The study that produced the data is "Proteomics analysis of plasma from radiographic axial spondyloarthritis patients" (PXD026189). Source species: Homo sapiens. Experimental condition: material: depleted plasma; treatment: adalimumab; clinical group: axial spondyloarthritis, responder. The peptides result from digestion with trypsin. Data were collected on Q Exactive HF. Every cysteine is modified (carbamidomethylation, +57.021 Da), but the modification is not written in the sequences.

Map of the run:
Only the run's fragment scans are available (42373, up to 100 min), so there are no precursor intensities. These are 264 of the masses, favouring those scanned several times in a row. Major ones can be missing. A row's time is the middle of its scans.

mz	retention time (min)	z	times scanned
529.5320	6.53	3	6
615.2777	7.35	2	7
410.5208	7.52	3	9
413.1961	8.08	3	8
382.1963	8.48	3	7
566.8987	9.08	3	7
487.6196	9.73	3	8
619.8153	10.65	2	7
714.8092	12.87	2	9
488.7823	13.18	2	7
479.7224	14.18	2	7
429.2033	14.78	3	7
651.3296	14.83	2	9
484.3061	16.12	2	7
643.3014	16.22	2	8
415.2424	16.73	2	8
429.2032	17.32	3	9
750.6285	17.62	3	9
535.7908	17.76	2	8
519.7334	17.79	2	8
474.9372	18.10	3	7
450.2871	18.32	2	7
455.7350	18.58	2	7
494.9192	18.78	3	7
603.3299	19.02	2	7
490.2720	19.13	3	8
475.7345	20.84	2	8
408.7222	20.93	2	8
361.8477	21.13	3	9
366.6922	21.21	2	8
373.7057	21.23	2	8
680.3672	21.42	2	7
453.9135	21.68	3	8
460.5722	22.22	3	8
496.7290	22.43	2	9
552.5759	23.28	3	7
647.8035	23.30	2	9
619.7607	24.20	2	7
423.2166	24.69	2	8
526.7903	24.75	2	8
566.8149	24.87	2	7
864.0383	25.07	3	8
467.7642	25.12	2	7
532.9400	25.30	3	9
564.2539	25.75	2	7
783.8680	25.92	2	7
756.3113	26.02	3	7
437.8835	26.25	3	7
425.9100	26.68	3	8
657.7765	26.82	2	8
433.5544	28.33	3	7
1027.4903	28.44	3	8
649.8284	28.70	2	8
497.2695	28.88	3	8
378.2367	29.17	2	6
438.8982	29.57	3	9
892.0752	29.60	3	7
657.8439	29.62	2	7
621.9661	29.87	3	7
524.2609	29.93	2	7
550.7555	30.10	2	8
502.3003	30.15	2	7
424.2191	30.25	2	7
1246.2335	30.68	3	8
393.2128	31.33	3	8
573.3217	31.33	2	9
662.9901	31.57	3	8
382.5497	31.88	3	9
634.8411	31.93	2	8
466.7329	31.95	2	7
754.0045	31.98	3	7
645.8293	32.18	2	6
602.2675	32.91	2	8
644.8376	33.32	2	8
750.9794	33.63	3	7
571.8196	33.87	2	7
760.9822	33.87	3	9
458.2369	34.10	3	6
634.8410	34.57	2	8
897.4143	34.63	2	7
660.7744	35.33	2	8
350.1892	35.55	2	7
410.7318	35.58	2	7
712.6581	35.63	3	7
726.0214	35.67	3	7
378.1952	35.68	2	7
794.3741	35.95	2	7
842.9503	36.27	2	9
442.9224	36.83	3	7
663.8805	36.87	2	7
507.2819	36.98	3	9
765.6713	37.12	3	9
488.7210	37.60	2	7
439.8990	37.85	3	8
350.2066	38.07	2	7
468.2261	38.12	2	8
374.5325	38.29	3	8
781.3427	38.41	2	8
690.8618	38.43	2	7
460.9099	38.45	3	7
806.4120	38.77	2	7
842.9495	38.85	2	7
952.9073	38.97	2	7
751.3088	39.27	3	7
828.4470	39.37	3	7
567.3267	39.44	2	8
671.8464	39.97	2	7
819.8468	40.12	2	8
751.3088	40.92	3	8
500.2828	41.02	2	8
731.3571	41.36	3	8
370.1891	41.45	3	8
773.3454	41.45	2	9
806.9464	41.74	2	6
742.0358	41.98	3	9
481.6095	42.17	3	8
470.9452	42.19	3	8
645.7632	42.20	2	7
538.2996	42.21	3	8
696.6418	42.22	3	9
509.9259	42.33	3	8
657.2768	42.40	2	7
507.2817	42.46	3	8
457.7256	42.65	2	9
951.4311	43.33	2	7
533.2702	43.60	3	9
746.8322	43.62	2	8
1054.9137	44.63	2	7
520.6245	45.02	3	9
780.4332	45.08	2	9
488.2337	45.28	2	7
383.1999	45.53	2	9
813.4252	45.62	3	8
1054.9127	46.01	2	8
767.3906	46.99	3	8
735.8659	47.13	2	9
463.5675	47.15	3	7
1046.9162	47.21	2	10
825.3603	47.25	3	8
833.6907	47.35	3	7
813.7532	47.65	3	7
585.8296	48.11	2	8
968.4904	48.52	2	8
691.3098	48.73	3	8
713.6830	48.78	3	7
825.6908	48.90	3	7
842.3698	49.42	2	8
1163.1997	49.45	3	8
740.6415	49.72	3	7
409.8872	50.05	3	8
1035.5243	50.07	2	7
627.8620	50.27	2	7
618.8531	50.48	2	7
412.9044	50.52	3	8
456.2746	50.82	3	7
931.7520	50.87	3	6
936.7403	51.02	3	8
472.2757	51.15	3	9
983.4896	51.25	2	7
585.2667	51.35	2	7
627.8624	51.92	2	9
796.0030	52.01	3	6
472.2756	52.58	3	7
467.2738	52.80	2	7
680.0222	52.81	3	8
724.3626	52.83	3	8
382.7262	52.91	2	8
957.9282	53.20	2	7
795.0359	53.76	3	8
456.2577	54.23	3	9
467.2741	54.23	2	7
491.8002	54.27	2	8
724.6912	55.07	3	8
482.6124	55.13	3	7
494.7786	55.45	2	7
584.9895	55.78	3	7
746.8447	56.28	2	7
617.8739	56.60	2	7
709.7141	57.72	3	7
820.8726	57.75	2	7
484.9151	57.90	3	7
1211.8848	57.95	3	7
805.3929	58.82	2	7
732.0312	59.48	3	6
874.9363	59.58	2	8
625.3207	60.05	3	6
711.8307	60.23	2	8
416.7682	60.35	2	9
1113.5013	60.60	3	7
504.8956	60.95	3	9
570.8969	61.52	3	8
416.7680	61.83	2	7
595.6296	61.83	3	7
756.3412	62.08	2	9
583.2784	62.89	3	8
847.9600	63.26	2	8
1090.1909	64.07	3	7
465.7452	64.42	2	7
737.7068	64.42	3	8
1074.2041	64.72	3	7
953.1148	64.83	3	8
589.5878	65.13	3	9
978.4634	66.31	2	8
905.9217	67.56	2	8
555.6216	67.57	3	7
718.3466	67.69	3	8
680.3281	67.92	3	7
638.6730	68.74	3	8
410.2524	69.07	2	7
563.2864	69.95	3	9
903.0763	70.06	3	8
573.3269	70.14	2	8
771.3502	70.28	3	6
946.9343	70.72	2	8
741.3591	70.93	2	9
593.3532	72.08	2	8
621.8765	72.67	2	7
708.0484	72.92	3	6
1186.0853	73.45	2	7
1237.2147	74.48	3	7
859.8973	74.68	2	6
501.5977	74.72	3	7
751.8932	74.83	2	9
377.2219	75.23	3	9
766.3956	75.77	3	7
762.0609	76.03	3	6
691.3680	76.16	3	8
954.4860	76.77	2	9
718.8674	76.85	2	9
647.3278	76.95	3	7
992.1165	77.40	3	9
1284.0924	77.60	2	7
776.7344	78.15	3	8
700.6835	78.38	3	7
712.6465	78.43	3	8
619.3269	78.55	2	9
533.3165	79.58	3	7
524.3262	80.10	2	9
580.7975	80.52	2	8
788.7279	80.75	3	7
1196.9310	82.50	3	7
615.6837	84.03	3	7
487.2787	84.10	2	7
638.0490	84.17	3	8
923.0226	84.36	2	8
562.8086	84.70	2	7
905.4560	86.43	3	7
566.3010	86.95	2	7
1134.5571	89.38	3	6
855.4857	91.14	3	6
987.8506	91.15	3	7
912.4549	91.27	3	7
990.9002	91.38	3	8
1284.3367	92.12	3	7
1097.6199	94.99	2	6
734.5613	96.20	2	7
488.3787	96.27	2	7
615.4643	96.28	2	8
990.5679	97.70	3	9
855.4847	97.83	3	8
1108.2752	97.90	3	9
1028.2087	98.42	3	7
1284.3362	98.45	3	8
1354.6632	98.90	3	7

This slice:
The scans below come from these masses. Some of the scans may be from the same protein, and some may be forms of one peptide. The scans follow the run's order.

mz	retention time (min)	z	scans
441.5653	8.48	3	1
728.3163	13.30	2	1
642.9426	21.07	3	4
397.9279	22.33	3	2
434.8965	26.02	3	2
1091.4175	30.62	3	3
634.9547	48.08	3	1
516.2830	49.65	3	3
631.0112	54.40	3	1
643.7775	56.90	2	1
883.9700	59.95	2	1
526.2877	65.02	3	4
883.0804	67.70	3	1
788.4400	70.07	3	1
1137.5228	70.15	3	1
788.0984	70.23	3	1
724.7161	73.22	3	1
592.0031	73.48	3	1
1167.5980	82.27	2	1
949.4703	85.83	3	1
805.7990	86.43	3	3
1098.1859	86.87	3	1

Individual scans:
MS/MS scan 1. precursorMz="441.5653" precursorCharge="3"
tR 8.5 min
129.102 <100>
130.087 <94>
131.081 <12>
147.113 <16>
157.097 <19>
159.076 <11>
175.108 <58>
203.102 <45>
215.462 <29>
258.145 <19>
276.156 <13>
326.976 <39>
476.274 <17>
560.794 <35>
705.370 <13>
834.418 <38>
Call: TTSAKETQSIEK
Match probability: 0.99
Also possible: nothing close
Labelled peaks:
129.10 → y1-H2O
130.09 → y1-NH3
131.08 → int SA-CO
147.11 → y1
159.08 → int SA
175.11 → a2
203.10 → b2
258.15 → y2-H2O
276.16 → y2
476.27 → y4
560.79 → y10++
705.37 → y6
834.42 → y7

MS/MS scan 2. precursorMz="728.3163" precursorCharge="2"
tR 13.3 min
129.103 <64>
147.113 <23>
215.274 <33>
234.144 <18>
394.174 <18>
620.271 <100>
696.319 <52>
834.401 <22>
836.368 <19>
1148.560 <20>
Call: CM[+15.9949]ADKTLPECSK
Match probability: 0.99
Also possible: nothing close
Labelled peaks:
129.10 → y1-H2O
147.11 → y1
234.14 → y2
394.17 → y3
620.27 → y5
696.32 → precursor-CH4SO++
834.40 → y7
836.37 → b7
1148.56 → y10

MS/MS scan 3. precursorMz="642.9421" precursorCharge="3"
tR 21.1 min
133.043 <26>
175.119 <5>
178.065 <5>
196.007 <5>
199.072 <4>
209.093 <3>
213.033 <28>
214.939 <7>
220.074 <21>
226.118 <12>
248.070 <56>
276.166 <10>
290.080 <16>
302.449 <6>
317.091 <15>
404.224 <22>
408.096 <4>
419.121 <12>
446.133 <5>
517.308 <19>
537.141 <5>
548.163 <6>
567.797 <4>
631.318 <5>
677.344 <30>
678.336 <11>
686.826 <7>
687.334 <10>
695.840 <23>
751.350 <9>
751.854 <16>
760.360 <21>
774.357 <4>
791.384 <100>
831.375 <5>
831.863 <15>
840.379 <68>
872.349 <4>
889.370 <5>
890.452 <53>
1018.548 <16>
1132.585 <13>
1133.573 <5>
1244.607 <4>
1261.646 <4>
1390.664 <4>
Call: SCCEEQN[+0.9840]KVNCLQTR
Match probability: 0.70
Also possible: SCCEEQ[+0.9840]NKVNCLQTR, probability 0.25
Localization is not certain.
Labelled peaks, taking the likeliest candidate:
133.04 → imm(C(cam))
175.12 → y1
220.07 → a2
248.07 → b2
276.17 → y2
290.08 → int CE
404.22 → y3
408.10 → b3
419.12 → int CEE
517.31 → y4
537.14 → b4
631.32 → y10++
677.34 → y5
686.83 → y11-H2O++
687.33 → y11-NH3++
695.84 → y11++
751.35 → y12-H2O++
751.85 → y12-NH3++
760.36 → y12++
774.36 → y6-NH3
791.38 → y6
831.38 → y13-H2O++
831.86 → y13-NH3++
840.38 → y13++
890.45 → y7
1018.55 → y8
1133.57 → y9
1244.61 → y10-NH3
1261.65 → y10
1390.66 → y11

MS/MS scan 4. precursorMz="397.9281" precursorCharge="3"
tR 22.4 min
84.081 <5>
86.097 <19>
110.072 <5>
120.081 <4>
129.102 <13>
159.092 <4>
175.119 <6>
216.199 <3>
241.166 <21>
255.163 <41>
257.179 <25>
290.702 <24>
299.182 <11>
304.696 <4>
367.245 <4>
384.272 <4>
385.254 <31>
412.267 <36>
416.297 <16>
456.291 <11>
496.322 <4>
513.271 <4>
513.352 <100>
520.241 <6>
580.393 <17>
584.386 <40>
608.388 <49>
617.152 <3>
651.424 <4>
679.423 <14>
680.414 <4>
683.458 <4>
Call: AARLPVAPLRK
Match probability: 0.99
Also possible: nothing close
Labelled peaks:
84.08 → imm(K-NH3)
86.10 → imm(L/I)
129.10 → y1-H2O
255.16 → b5++
257.18 → y4++
299.18 → b3
304.70 → b6++
367.25 → int RLP
384.27 → a4
412.27 → b4
416.30 → y3
496.32 → y4-NH3
513.35 → y4
580.39 → a6
584.39 → y5
608.39 → b6
651.42 → a7
679.42 → b7
683.46 → y6

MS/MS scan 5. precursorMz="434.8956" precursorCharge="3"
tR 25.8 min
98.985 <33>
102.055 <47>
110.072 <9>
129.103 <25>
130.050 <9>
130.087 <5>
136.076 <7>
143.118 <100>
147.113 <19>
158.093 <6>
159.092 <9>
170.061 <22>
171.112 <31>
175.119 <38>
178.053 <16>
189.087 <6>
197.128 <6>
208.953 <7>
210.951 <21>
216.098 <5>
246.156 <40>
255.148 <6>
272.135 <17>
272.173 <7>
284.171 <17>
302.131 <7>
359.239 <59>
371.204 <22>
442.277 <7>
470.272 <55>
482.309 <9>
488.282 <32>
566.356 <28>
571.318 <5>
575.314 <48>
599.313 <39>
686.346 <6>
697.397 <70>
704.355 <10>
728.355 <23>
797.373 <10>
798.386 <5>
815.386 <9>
Call: DRVVEESELAR
Match probability: 0.90
Also possible: nothing close
Labelled peaks:
102.06 → imm(E)
158.09 → y1-NH3
175.12 → y1
246.16 → y2
272.14 → b2
359.24 → y3
371.20 → b3
442.28 → a4
470.27 → b4
488.28 → y4
571.32 → a5
575.31 → y5
599.31 → b5
686.35 → y6-H2O
704.36 → y6
728.36 → b6
797.37 → b7-H2O
815.39 → b7

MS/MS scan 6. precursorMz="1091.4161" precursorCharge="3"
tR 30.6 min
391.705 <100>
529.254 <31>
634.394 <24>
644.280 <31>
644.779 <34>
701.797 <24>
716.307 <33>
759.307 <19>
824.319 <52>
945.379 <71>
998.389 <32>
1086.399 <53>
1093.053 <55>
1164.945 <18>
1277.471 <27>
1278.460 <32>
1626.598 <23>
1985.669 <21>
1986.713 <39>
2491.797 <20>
Call: LRCNGDNDCGDFSDEDDCESEPRPPCR
Match probability: 0.90
Also possible: nothing close
Labelled peaks:
391.71 → y6++
529.25 → y4
644.28 → y10++
644.78 → y10++ 13C
701.80 → y11++
716.31 → b6
759.31 → y12++
945.38 → b8
998.39 → y16++
1277.47 → b11
1626.60 → b14
1985.67 → b17

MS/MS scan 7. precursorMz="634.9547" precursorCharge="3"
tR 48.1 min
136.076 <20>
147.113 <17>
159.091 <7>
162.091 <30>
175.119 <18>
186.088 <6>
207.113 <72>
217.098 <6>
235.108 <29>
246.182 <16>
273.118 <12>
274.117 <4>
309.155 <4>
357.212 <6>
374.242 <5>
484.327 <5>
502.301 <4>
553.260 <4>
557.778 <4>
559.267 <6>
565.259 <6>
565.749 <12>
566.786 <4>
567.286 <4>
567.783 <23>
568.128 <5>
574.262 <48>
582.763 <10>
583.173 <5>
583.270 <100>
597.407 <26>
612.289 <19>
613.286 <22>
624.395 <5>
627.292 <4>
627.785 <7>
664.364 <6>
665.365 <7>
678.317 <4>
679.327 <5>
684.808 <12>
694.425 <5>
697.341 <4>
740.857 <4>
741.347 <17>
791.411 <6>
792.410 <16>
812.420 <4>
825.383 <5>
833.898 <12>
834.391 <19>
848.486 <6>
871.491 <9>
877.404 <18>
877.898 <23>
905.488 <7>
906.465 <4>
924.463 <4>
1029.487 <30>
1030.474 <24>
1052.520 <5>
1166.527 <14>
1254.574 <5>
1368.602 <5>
Call: PEGTCSHSRDVGVVCSR
Match probability: 0.10
Also possible: GFSLESCRSMVNLMDR selected as M+1, probability 0.10; GFSLESCRSMVN[+0.9840]LMDR, probability 0.05
Labelled peaks, taking the likeliest candidate:
175.12 → y1
559.27 → y10-NH3++
567.78 → y10++
741.35 → b14++

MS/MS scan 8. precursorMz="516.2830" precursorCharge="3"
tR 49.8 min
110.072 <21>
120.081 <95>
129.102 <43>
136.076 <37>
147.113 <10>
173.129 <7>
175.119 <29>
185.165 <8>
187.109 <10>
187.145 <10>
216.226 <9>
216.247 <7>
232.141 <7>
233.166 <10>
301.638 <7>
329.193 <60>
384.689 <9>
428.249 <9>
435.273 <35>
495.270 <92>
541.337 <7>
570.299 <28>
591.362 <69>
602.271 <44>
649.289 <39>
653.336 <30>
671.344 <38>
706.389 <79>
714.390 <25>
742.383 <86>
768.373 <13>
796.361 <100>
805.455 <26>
Call: RQAVDTAVDGVFIR
Match probability: 0.99
Also possible: nothing close
Labelled peaks:
120.08 → imm(F)
175.12 → y1
435.27 → y3
570.30 → b5
591.36 → y5
653.34 → b6-H2O
671.34 → b6
706.39 → y6
714.39 → a7
742.38 → b7
805.46 → y7

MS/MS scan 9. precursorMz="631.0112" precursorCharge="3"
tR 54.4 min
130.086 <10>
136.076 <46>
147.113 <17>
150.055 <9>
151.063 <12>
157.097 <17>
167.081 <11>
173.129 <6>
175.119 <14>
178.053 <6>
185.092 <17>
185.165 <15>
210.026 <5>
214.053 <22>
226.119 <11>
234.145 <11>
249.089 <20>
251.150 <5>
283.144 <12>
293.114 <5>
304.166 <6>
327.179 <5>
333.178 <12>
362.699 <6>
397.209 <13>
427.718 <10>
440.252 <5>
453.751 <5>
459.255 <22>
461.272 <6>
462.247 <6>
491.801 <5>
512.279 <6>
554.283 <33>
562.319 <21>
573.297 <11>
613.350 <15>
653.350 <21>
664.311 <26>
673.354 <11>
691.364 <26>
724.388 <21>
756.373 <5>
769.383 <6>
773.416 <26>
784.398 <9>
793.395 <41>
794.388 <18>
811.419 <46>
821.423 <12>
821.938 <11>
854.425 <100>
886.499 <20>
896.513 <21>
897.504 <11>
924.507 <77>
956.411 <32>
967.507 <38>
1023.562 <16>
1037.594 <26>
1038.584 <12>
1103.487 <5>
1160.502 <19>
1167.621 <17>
Call: RPWNVASLIYETKGEK
Match probability: 0.90
Also possible: nothing close
Labelled peaks:
130.09 → y1-NH3
136.08 → imm(Y)
147.11 → y1
293.11 → int YE
327.18 → b5++
333.18 → y3
362.70 → b6++
397.21 → b7-H2O++
427.72 → y7++
453.75 → b8-H2O++
461.27 → y4
554.28 → b4
562.32 → y5
653.35 → b5
673.35 → y6-H2O
691.36 → y6
724.39 → b6
794.39 → b7-NH3
811.42 → b7
854.43 → y7
896.51 → a8
924.51 → b8
967.51 → y8
1037.59 → b9
1167.62 → y10
Looks chimeric with: TM[+15.9949]EQFTIHLTVNPQSK/3 at m/z 630.65, with y2 234.15, b2 249.09, y4 459.26, y5 573.30, y7 773.42, y8 886.50, y9 1023.56

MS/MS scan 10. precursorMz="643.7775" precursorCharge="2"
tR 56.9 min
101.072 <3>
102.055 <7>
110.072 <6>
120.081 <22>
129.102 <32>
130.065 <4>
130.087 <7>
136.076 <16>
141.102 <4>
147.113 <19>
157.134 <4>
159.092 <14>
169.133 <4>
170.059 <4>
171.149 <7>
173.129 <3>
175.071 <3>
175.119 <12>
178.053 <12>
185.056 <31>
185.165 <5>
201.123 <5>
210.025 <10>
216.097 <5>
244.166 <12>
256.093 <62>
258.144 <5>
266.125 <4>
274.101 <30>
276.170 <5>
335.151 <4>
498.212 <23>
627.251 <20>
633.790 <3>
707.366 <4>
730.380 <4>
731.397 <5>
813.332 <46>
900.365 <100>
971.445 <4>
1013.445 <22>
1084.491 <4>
Call: DSALSWEYCR
Match probability: 0.99
Also possible: nothing close
Labelled peaks:
102.06 → imm(E)
136.08 → imm(Y)
159.09 → imm(W)
173.13 → int LS-CO
175.07 → a2
175.12 → y1
185.06 → b2-H2O
201.12 → int LS
256.09 → b3-H2O
274.10 → b3
335.15 → y2
498.21 → y3
627.25 → y4
813.33 → y5
900.37 → y6
1013.45 → y7
1084.49 → y8

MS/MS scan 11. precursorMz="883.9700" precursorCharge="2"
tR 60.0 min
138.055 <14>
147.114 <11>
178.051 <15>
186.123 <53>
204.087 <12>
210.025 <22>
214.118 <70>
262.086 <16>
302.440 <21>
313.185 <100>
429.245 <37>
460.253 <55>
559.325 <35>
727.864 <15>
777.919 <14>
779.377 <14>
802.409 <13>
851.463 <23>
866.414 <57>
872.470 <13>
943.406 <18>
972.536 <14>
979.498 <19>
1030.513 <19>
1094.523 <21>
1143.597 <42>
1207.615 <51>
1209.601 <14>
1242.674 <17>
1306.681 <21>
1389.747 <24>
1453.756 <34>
Call: NVVFVIDISGSM[+15.9949]RGQK selected as M+1
Match probability: 0.99
Also possible: nothing close
Labelled peaks:
147.11 → y1
186.12 → a2
214.12 → b2
313.19 → b3
460.25 → b4
559.33 → b5
779.38 → y7
851.46 → precursor-CH4SO++
866.41 → y8
979.50 → y9
1094.52 → y10
1207.62 → y11
1242.67 → y12-CH4SO
1306.68 → y12
1389.75 → y13-CH4SO
1453.76 → y13

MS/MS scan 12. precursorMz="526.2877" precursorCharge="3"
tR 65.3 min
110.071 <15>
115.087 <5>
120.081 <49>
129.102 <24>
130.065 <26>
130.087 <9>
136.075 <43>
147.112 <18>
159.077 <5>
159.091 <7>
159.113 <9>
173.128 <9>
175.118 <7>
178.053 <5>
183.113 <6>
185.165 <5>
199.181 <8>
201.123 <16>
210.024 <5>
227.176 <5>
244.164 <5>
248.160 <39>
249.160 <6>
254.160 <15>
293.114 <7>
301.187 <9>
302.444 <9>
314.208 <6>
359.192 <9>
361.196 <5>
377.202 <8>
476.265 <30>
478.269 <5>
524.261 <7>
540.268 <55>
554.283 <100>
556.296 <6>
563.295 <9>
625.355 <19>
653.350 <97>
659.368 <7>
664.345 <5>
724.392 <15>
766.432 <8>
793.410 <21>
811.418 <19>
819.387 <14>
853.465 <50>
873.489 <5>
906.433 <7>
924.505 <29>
Relative to scan 9, the neutral mass is about 314.17 Da lighter. The peaks in common include scan 9's b4, b5, b6, b7, b8 and y1. Moved by the same mass: that scan's y6 to 377.20 (y3 here), y7 to 540.27 (y4 here), y10 to 853.47 (y7 here).
Call: RPWNVASLIYETK
Match probability: 0.99
Also possible: nothing close
Labelled peaks:
129.10 → y1-H2O
130.09 → y1-NH3
136.08 → imm(Y)
147.11 → y1
159.08 → int AS
159.09 → imm(W)
173.13 → int SL-CO
183.11 → int SL-H2O
199.18 → int LI-CO
201.12 → int SL
227.18 → int LI
248.16 → y2
254.16 → b2
293.11 → int YE
314.21 → int SLI
359.19 → y3-H2O
377.20 → y3
540.27 → y4
554.28 → b4
625.36 → a5
653.35 → b5
724.39 → b6
766.43 → y6
793.41 → b7-H2O
811.42 → b7
853.47 → y7
924.51 → b8

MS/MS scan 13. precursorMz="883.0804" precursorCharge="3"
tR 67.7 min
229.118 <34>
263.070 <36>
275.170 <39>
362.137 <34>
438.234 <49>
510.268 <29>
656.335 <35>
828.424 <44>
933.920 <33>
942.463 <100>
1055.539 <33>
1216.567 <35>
Call: CKGLLGGGVSVEDCCLNTAFAYQK
Match probability: 0.90
Also possible: nothing close
Labelled peaks:
229.12 → int VE
275.17 → y2
438.23 → y3
656.34 → y5
828.42 → y7
942.46 → y8
1055.54 → y9

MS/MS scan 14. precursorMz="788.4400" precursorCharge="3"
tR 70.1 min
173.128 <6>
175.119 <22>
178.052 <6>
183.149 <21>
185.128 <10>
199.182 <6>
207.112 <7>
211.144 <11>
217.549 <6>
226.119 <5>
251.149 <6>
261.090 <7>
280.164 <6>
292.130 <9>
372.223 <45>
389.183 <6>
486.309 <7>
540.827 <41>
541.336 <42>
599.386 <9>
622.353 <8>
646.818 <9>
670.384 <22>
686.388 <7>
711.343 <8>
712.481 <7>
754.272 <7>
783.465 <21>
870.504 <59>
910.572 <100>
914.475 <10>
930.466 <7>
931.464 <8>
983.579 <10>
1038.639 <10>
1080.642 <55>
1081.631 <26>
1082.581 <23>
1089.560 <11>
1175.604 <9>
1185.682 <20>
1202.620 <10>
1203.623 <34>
Call: AIMEKLEM[+15.9949]SKFQPTLLTLPR selected as M+1
Match probability: 0.80
Also possible: AIM[+15.9949]EKLEMSKFQPTLLTLPR selected as M+1, probability 0.10
Localization is not certain.
Labelled peaks, taking the likeliest candidate:
175.12 → y1
185.13 → b2
389.18 → int MEK
486.31 → y4
599.39 → y5
686.39 → b6
712.48 → y6
910.57 → y8
1038.64 → y9
1185.68 → y10

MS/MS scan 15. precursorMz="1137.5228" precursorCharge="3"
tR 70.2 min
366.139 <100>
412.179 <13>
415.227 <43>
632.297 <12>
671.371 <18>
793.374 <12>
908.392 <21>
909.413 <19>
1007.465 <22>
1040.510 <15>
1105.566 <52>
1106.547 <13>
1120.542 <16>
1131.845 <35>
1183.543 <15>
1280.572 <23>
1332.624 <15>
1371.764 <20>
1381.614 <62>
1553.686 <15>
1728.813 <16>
Call: [-17.0265]-QSSFKADVQAHGEGQEFSITCLVDEEEMKK
Match probability: 0.90
Also possible: nothing close
Labelled peaks:
632.30 → b6
793.37 → y6
908.39 → y7
1007.47 → y8
1120.54 → y9
1131.85 → precursor-NH3+++
1183.54 → y20++
1280.57 → y10
1332.62 → y23++
1381.61 → y11
1553.69 → b15
1728.81 → y14

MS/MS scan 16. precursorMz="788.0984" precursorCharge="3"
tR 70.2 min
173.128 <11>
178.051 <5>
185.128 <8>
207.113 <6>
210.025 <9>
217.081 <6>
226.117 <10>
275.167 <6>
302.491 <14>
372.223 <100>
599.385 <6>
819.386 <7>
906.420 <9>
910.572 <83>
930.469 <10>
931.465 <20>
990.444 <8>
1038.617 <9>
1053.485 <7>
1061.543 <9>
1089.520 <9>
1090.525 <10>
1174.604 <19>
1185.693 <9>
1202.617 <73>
Call: AIMEKLEM[+15.9949]SKFQPTLLTLPR
Match probability: 0.45
Also possible: AIM[+15.9949]EKLEMSKFQPTLLTLPR, probability 0.45
Localization is not certain.
Labelled peaks, taking the likeliest candidate:
185.13 → b2
599.39 → y5
910.57 → y8
1038.62 → y9
1185.69 → y10

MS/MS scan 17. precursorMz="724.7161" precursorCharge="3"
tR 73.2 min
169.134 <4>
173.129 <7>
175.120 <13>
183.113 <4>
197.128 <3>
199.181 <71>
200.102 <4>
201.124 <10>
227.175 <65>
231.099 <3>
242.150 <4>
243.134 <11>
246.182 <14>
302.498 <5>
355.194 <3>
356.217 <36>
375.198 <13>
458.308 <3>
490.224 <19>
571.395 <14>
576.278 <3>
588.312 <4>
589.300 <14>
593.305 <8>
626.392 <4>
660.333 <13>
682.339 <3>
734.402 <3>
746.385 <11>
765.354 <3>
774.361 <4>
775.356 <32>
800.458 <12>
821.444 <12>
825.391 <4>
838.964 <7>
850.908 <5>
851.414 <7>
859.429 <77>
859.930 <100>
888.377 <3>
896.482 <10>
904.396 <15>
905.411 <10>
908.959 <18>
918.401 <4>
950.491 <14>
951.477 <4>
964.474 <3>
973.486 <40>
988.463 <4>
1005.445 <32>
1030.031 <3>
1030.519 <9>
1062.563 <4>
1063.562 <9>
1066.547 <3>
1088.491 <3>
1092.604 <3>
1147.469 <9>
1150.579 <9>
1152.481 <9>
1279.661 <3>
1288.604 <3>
Call: LLEVPEGRTN[+0.9840]FDNDIALVR
Match probability: 0.90
Also possible: nothing close
Labelled peaks:
169.13 → int VP-CO
175.12 → y1
197.13 → int VP
199.18 → a2
227.18 → b2
243.13 → int LE
356.22 → b3
458.31 → y4
571.40 → y5
589.30 → y10++
746.39 → y13++
800.46 → y7
850.91 → y15-NH3++
851.41 → y15-NH3++ 13C
859.43 → y15++
859.93 → y15++ 13C
908.96 → y16++
964.47 → y17-H2O++
973.49 → y17++
1030.03 → y18++
1062.56 → y9

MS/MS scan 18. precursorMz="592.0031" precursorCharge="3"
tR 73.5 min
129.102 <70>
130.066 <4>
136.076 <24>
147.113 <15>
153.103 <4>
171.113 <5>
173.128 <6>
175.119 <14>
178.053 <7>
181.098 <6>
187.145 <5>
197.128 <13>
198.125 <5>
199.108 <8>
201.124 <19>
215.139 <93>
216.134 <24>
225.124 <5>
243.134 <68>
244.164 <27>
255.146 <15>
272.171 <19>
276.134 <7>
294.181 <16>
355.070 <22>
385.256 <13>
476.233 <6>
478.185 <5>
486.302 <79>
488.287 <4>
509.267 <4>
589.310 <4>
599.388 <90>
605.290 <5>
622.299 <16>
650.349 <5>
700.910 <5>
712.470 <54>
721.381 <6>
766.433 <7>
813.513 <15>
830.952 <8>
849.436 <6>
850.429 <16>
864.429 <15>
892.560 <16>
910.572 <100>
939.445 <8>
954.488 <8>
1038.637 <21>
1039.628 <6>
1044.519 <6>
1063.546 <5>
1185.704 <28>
Call: LEMSKFQPTLLTLPR
Match probability: 0.99
Also possible: nothing close
Labelled peaks:
171.11 → int PT-CO
175.12 → y1
181.10 → int PT-H2O
198.13 → int SK-H2O
199.11 → int PT
215.14 → a2
216.13 → int SK
225.12 → b2-H2O
243.13 → b2
255.15 → y2-NH3
272.17 → y2
276.13 → int FQ
385.26 → y3
486.30 → y4
589.31 → b5
599.39 → y5
700.91 → y12++
712.47 → y6
766.43 → y13++
813.51 → y7
830.95 → y14++
864.43 → b7
892.56 → y8-H2O
910.57 → y8
1038.64 → y9
1044.52 → b9-H2O
1185.70 → y10

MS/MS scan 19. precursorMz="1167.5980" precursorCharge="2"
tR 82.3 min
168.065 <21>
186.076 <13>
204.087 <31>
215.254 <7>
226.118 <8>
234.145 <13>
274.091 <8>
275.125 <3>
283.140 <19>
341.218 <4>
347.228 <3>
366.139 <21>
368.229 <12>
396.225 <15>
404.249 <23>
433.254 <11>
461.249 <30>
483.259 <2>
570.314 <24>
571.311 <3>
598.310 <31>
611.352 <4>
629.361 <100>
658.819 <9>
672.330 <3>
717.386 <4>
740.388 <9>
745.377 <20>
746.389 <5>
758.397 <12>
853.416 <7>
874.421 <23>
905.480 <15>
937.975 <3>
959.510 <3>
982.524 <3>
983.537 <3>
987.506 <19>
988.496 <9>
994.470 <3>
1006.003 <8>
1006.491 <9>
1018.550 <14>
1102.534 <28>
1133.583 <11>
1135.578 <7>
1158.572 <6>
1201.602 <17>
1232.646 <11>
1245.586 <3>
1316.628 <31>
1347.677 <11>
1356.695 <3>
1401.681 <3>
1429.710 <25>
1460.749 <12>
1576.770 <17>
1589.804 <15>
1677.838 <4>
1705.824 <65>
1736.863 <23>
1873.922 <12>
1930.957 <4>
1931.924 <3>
Call: [-17.0265]-QLVHHFEIDVDIFEPQGISK
Match probability: 0.99
Also possible: nothing close
Labelled peaks:
226.12 → int PQ
234.15 → y2
275.13 → int HH
283.14 → int PQG
347.23 → y3
396.23 → int PQGI
404.25 → y4
433.25 → a4
461.25 → b4
483.26 → int PQGIS
570.31 → a5
598.31 → b5
611.35 → y6-H2O
629.36 → y6
658.82 → b11++
717.39 → a6
740.39 → y7-H2O
745.38 → b6
758.40 → y7
853.42 → b14++
874.42 → b7
905.48 → y8
959.51 → a8
987.51 → b8
994.47 → b17++
1006.00 → y17++
1018.55 → y9
1102.53 → b9
1133.58 → y10
1158.57 → precursor-H2O++
1201.60 → b10
1232.65 → y11
1316.63 → b11
1347.68 → y12
1429.71 → b12
1460.75 → y13
1576.77 → b13
1589.80 → y14
1705.82 → b14
1736.86 → y15
1873.92 → y16
1930.96 → b16

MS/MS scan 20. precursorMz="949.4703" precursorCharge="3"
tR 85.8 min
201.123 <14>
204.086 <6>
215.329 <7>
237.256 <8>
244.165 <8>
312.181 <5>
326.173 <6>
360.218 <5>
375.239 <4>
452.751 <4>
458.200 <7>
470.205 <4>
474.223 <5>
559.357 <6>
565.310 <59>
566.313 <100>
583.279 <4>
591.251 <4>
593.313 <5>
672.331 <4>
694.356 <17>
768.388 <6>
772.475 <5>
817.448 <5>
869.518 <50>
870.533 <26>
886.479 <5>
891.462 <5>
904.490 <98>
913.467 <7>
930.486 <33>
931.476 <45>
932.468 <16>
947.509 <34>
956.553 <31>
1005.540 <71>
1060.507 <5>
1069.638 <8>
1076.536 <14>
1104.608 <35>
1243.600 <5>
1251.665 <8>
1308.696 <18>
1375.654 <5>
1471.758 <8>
Call: ANLSSQALQM[+15.9949]SLDYGFVTPLTSMSIR
Match probability: 0.90
Also possible: nothing close
Labelled peaks:
375.24 → y3
452.75 → y8++
583.28 → b6-H2O
593.31 → y5
672.33 → b7
694.36 → y6
768.39 → b8-NH3
886.48 → y8-H2O
904.49 → y8
913.47 → b9
1005.54 → y9
1060.51 → b10
1104.61 → y10
1243.60 → b12-NH3
1251.67 → y11
1308.70 → y12
1375.65 → b13
1471.76 → y13

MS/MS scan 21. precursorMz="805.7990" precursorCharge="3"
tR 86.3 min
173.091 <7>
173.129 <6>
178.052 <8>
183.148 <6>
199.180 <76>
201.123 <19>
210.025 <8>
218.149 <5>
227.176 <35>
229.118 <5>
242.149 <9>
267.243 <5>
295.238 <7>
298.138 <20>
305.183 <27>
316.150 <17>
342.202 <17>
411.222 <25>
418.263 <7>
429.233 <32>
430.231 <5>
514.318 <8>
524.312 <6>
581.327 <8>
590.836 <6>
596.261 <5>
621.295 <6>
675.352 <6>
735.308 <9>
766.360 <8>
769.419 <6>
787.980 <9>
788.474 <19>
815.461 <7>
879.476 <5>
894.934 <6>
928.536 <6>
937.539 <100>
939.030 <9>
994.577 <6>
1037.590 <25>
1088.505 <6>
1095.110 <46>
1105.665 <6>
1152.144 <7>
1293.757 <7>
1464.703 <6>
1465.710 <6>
Call: LLDSLPSDTRLVLLNAIYLSAK
Match probability: 0.99
Also possible: nothing close
Labelled peaks:
199.18 → a2
201.12 → y2-NH3
218.15 → y2
227.18 → b2
229.12 → int LD
298.14 → int LDS-H2O
305.18 → y3
316.15 → int LDS
342.20 → b3
411.22 → b4-H2O
418.26 → y4
429.23 → b4
524.31 → b5-H2O
581.33 → y5
787.98 → y14++
879.48 → y8
928.54 → y17-H2O++
937.54 → y17++
1037.59 → y19++
1095.11 → y20++
1105.67 → y10

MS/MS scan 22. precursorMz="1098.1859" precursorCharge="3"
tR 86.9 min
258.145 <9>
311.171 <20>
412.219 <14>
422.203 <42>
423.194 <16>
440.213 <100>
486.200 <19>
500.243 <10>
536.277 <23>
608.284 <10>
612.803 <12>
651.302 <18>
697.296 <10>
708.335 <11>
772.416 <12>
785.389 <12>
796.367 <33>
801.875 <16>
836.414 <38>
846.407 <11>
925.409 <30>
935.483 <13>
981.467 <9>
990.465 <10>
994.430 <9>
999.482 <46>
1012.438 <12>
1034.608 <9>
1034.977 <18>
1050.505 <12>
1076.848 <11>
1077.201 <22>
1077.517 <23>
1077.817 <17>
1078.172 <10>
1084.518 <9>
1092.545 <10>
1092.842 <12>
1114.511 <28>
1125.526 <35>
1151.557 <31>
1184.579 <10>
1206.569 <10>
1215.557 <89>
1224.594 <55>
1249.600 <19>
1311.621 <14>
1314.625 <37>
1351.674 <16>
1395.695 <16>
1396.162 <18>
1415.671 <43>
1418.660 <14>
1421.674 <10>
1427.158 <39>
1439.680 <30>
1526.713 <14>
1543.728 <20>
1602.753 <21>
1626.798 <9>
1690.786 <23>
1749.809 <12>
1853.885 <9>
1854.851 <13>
Call: [-17.0265]-QAKEPCVESLVSQYFQTVTDYGKDLM[+15.9949]EK
Match probability: 0.99
Also possible: nothing close
Labelled peaks:
258.15 → y2-H2O
311.17 → b3
412.22 → a4
422.20 → b4-H2O
423.19 → y3
440.21 → b4
486.20 → int EPCV
500.24 → y8++
536.28 → y4
608.28 → y10++
612.80 → b11++
651.30 → y5
697.30 → b6
708.34 → y12++
772.42 → y7-CH4SO
796.37 → b7
801.88 → b14++
836.41 → y7
925.41 → b8
935.48 → y8-CH4SO
981.47 → y8-H2O
994.43 → b9-H2O
999.48 → y8
1012.44 → b9
1034.98 → y17++
1050.51 → y9-CH4SO
1076.85 → precursor-CH4SO+++
1084.52 → y18++
1114.51 → y9
1125.53 → b10
1151.56 → y10-CH4SO
1184.58 → y20++
1206.57 → b11-H2O
1215.56 → y10
1224.59 → b11
1311.62 → b12
1314.63 → y11
1351.67 → y12-CH4SO
1415.67 → y12
1418.66 → y24-NH3++
1421.67 → b13-H2O
1427.16 → y24++
1439.68 → b13
1526.71 → y13-NH3
1543.73 → y13
1602.75 → b14
1626.80 → y14-CH4SO
1690.79 → y14
1749.81 → b15
1853.89 → y15

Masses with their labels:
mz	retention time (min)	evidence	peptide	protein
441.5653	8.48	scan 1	TTSAKETQSIEK	PRG4
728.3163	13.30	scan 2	CM[+15.9949]ADKTLPECSK	AFM
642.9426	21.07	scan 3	SCCEEQN[+0.9840]KVNCLQTR (site uncertain)	AFM
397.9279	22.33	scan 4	AARLPVAPLRK	C1S
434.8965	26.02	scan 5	DRVVEESELAR	C9
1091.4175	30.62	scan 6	LRCNGDNDCGDFSDEDDCESEPRPPCR	C9
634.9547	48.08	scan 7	PEGTCSHSRDVGVVCSR (only a guess)	-
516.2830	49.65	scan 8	RQAVDTAVDGVFIR	ITIH1
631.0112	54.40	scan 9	RPWNVASLIYETKGEK	C9
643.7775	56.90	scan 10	DSALSWEYCR	HGFAC
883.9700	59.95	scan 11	NVVFVIDISGSM[+15.9949]RGQK selected as M+1	ITIH1
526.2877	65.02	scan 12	RPWNVASLIYETK	C9
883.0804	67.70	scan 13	CKGLLGGGVSVEDCCLNTAFAYQK	CFP
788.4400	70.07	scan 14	AIMEKLEM[+15.9949]SKFQPTLLTLPR selected as M+1 (site uncertain)	SERPING1
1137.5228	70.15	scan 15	[-17.0265]-QSSFKADVQAHGEGQEFSITCLVDEEEMKK	ITIH1
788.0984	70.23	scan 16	AIMEKLEM[+15.9949]SKFQPTLLTLPR (site uncertain)	SERPING1
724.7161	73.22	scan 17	LLEVPEGRTN[+0.9840]FDNDIALVR	C1S
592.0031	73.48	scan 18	LEMSKFQPTLLTLPR	SERPING1
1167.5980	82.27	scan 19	[-17.0265]-QLVHHFEIDVDIFEPQGISK	ITIH1
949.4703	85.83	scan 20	ANLSSQALQM[+15.9949]SLDYGFVTPLTSMSIR	ITIH1
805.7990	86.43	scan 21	LLDSLPSDTRLVLLNAIYLSAK	SERPING1
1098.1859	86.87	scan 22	[-17.0265]-QAKEPCVESLVSQYFQTVTDYGKDLM[+15.9949]EK	APOA2

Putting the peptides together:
- Scans 2 and 3: 2 peptides of Afamin (AFM, P43652). These scans cover residues 77-88 and 191-205 of its 599 residues.
- Scans 4 and 17: 2 peptides of Complement C1s subcomponent (C1S, P09871). These scans cover residues 516-534 and 584-594 of its 688 residues.
- Scans 5, 6, 9 and 12: 4 peptides of Complement component C9 (C9, P02748). These scans cover residues 117-154 and 195-210 of its 559 residues.
- Scans 8, 11, 15, 19 and 20: 5 peptides of Inter-alpha-trypsin inhibitor heavy chain H1 (ITIH1, P19827). These scans cover residues 41-54, 185-204, 292-307, 520-549 and 587-612 of its 911 residues.
- Scans 14, 16, 18 and 21: 3 peptides of Plasma protease C1 inhibitor (SERPING1, P05155). These scans cover residues 277-298 and 381-400 of its 500 residues.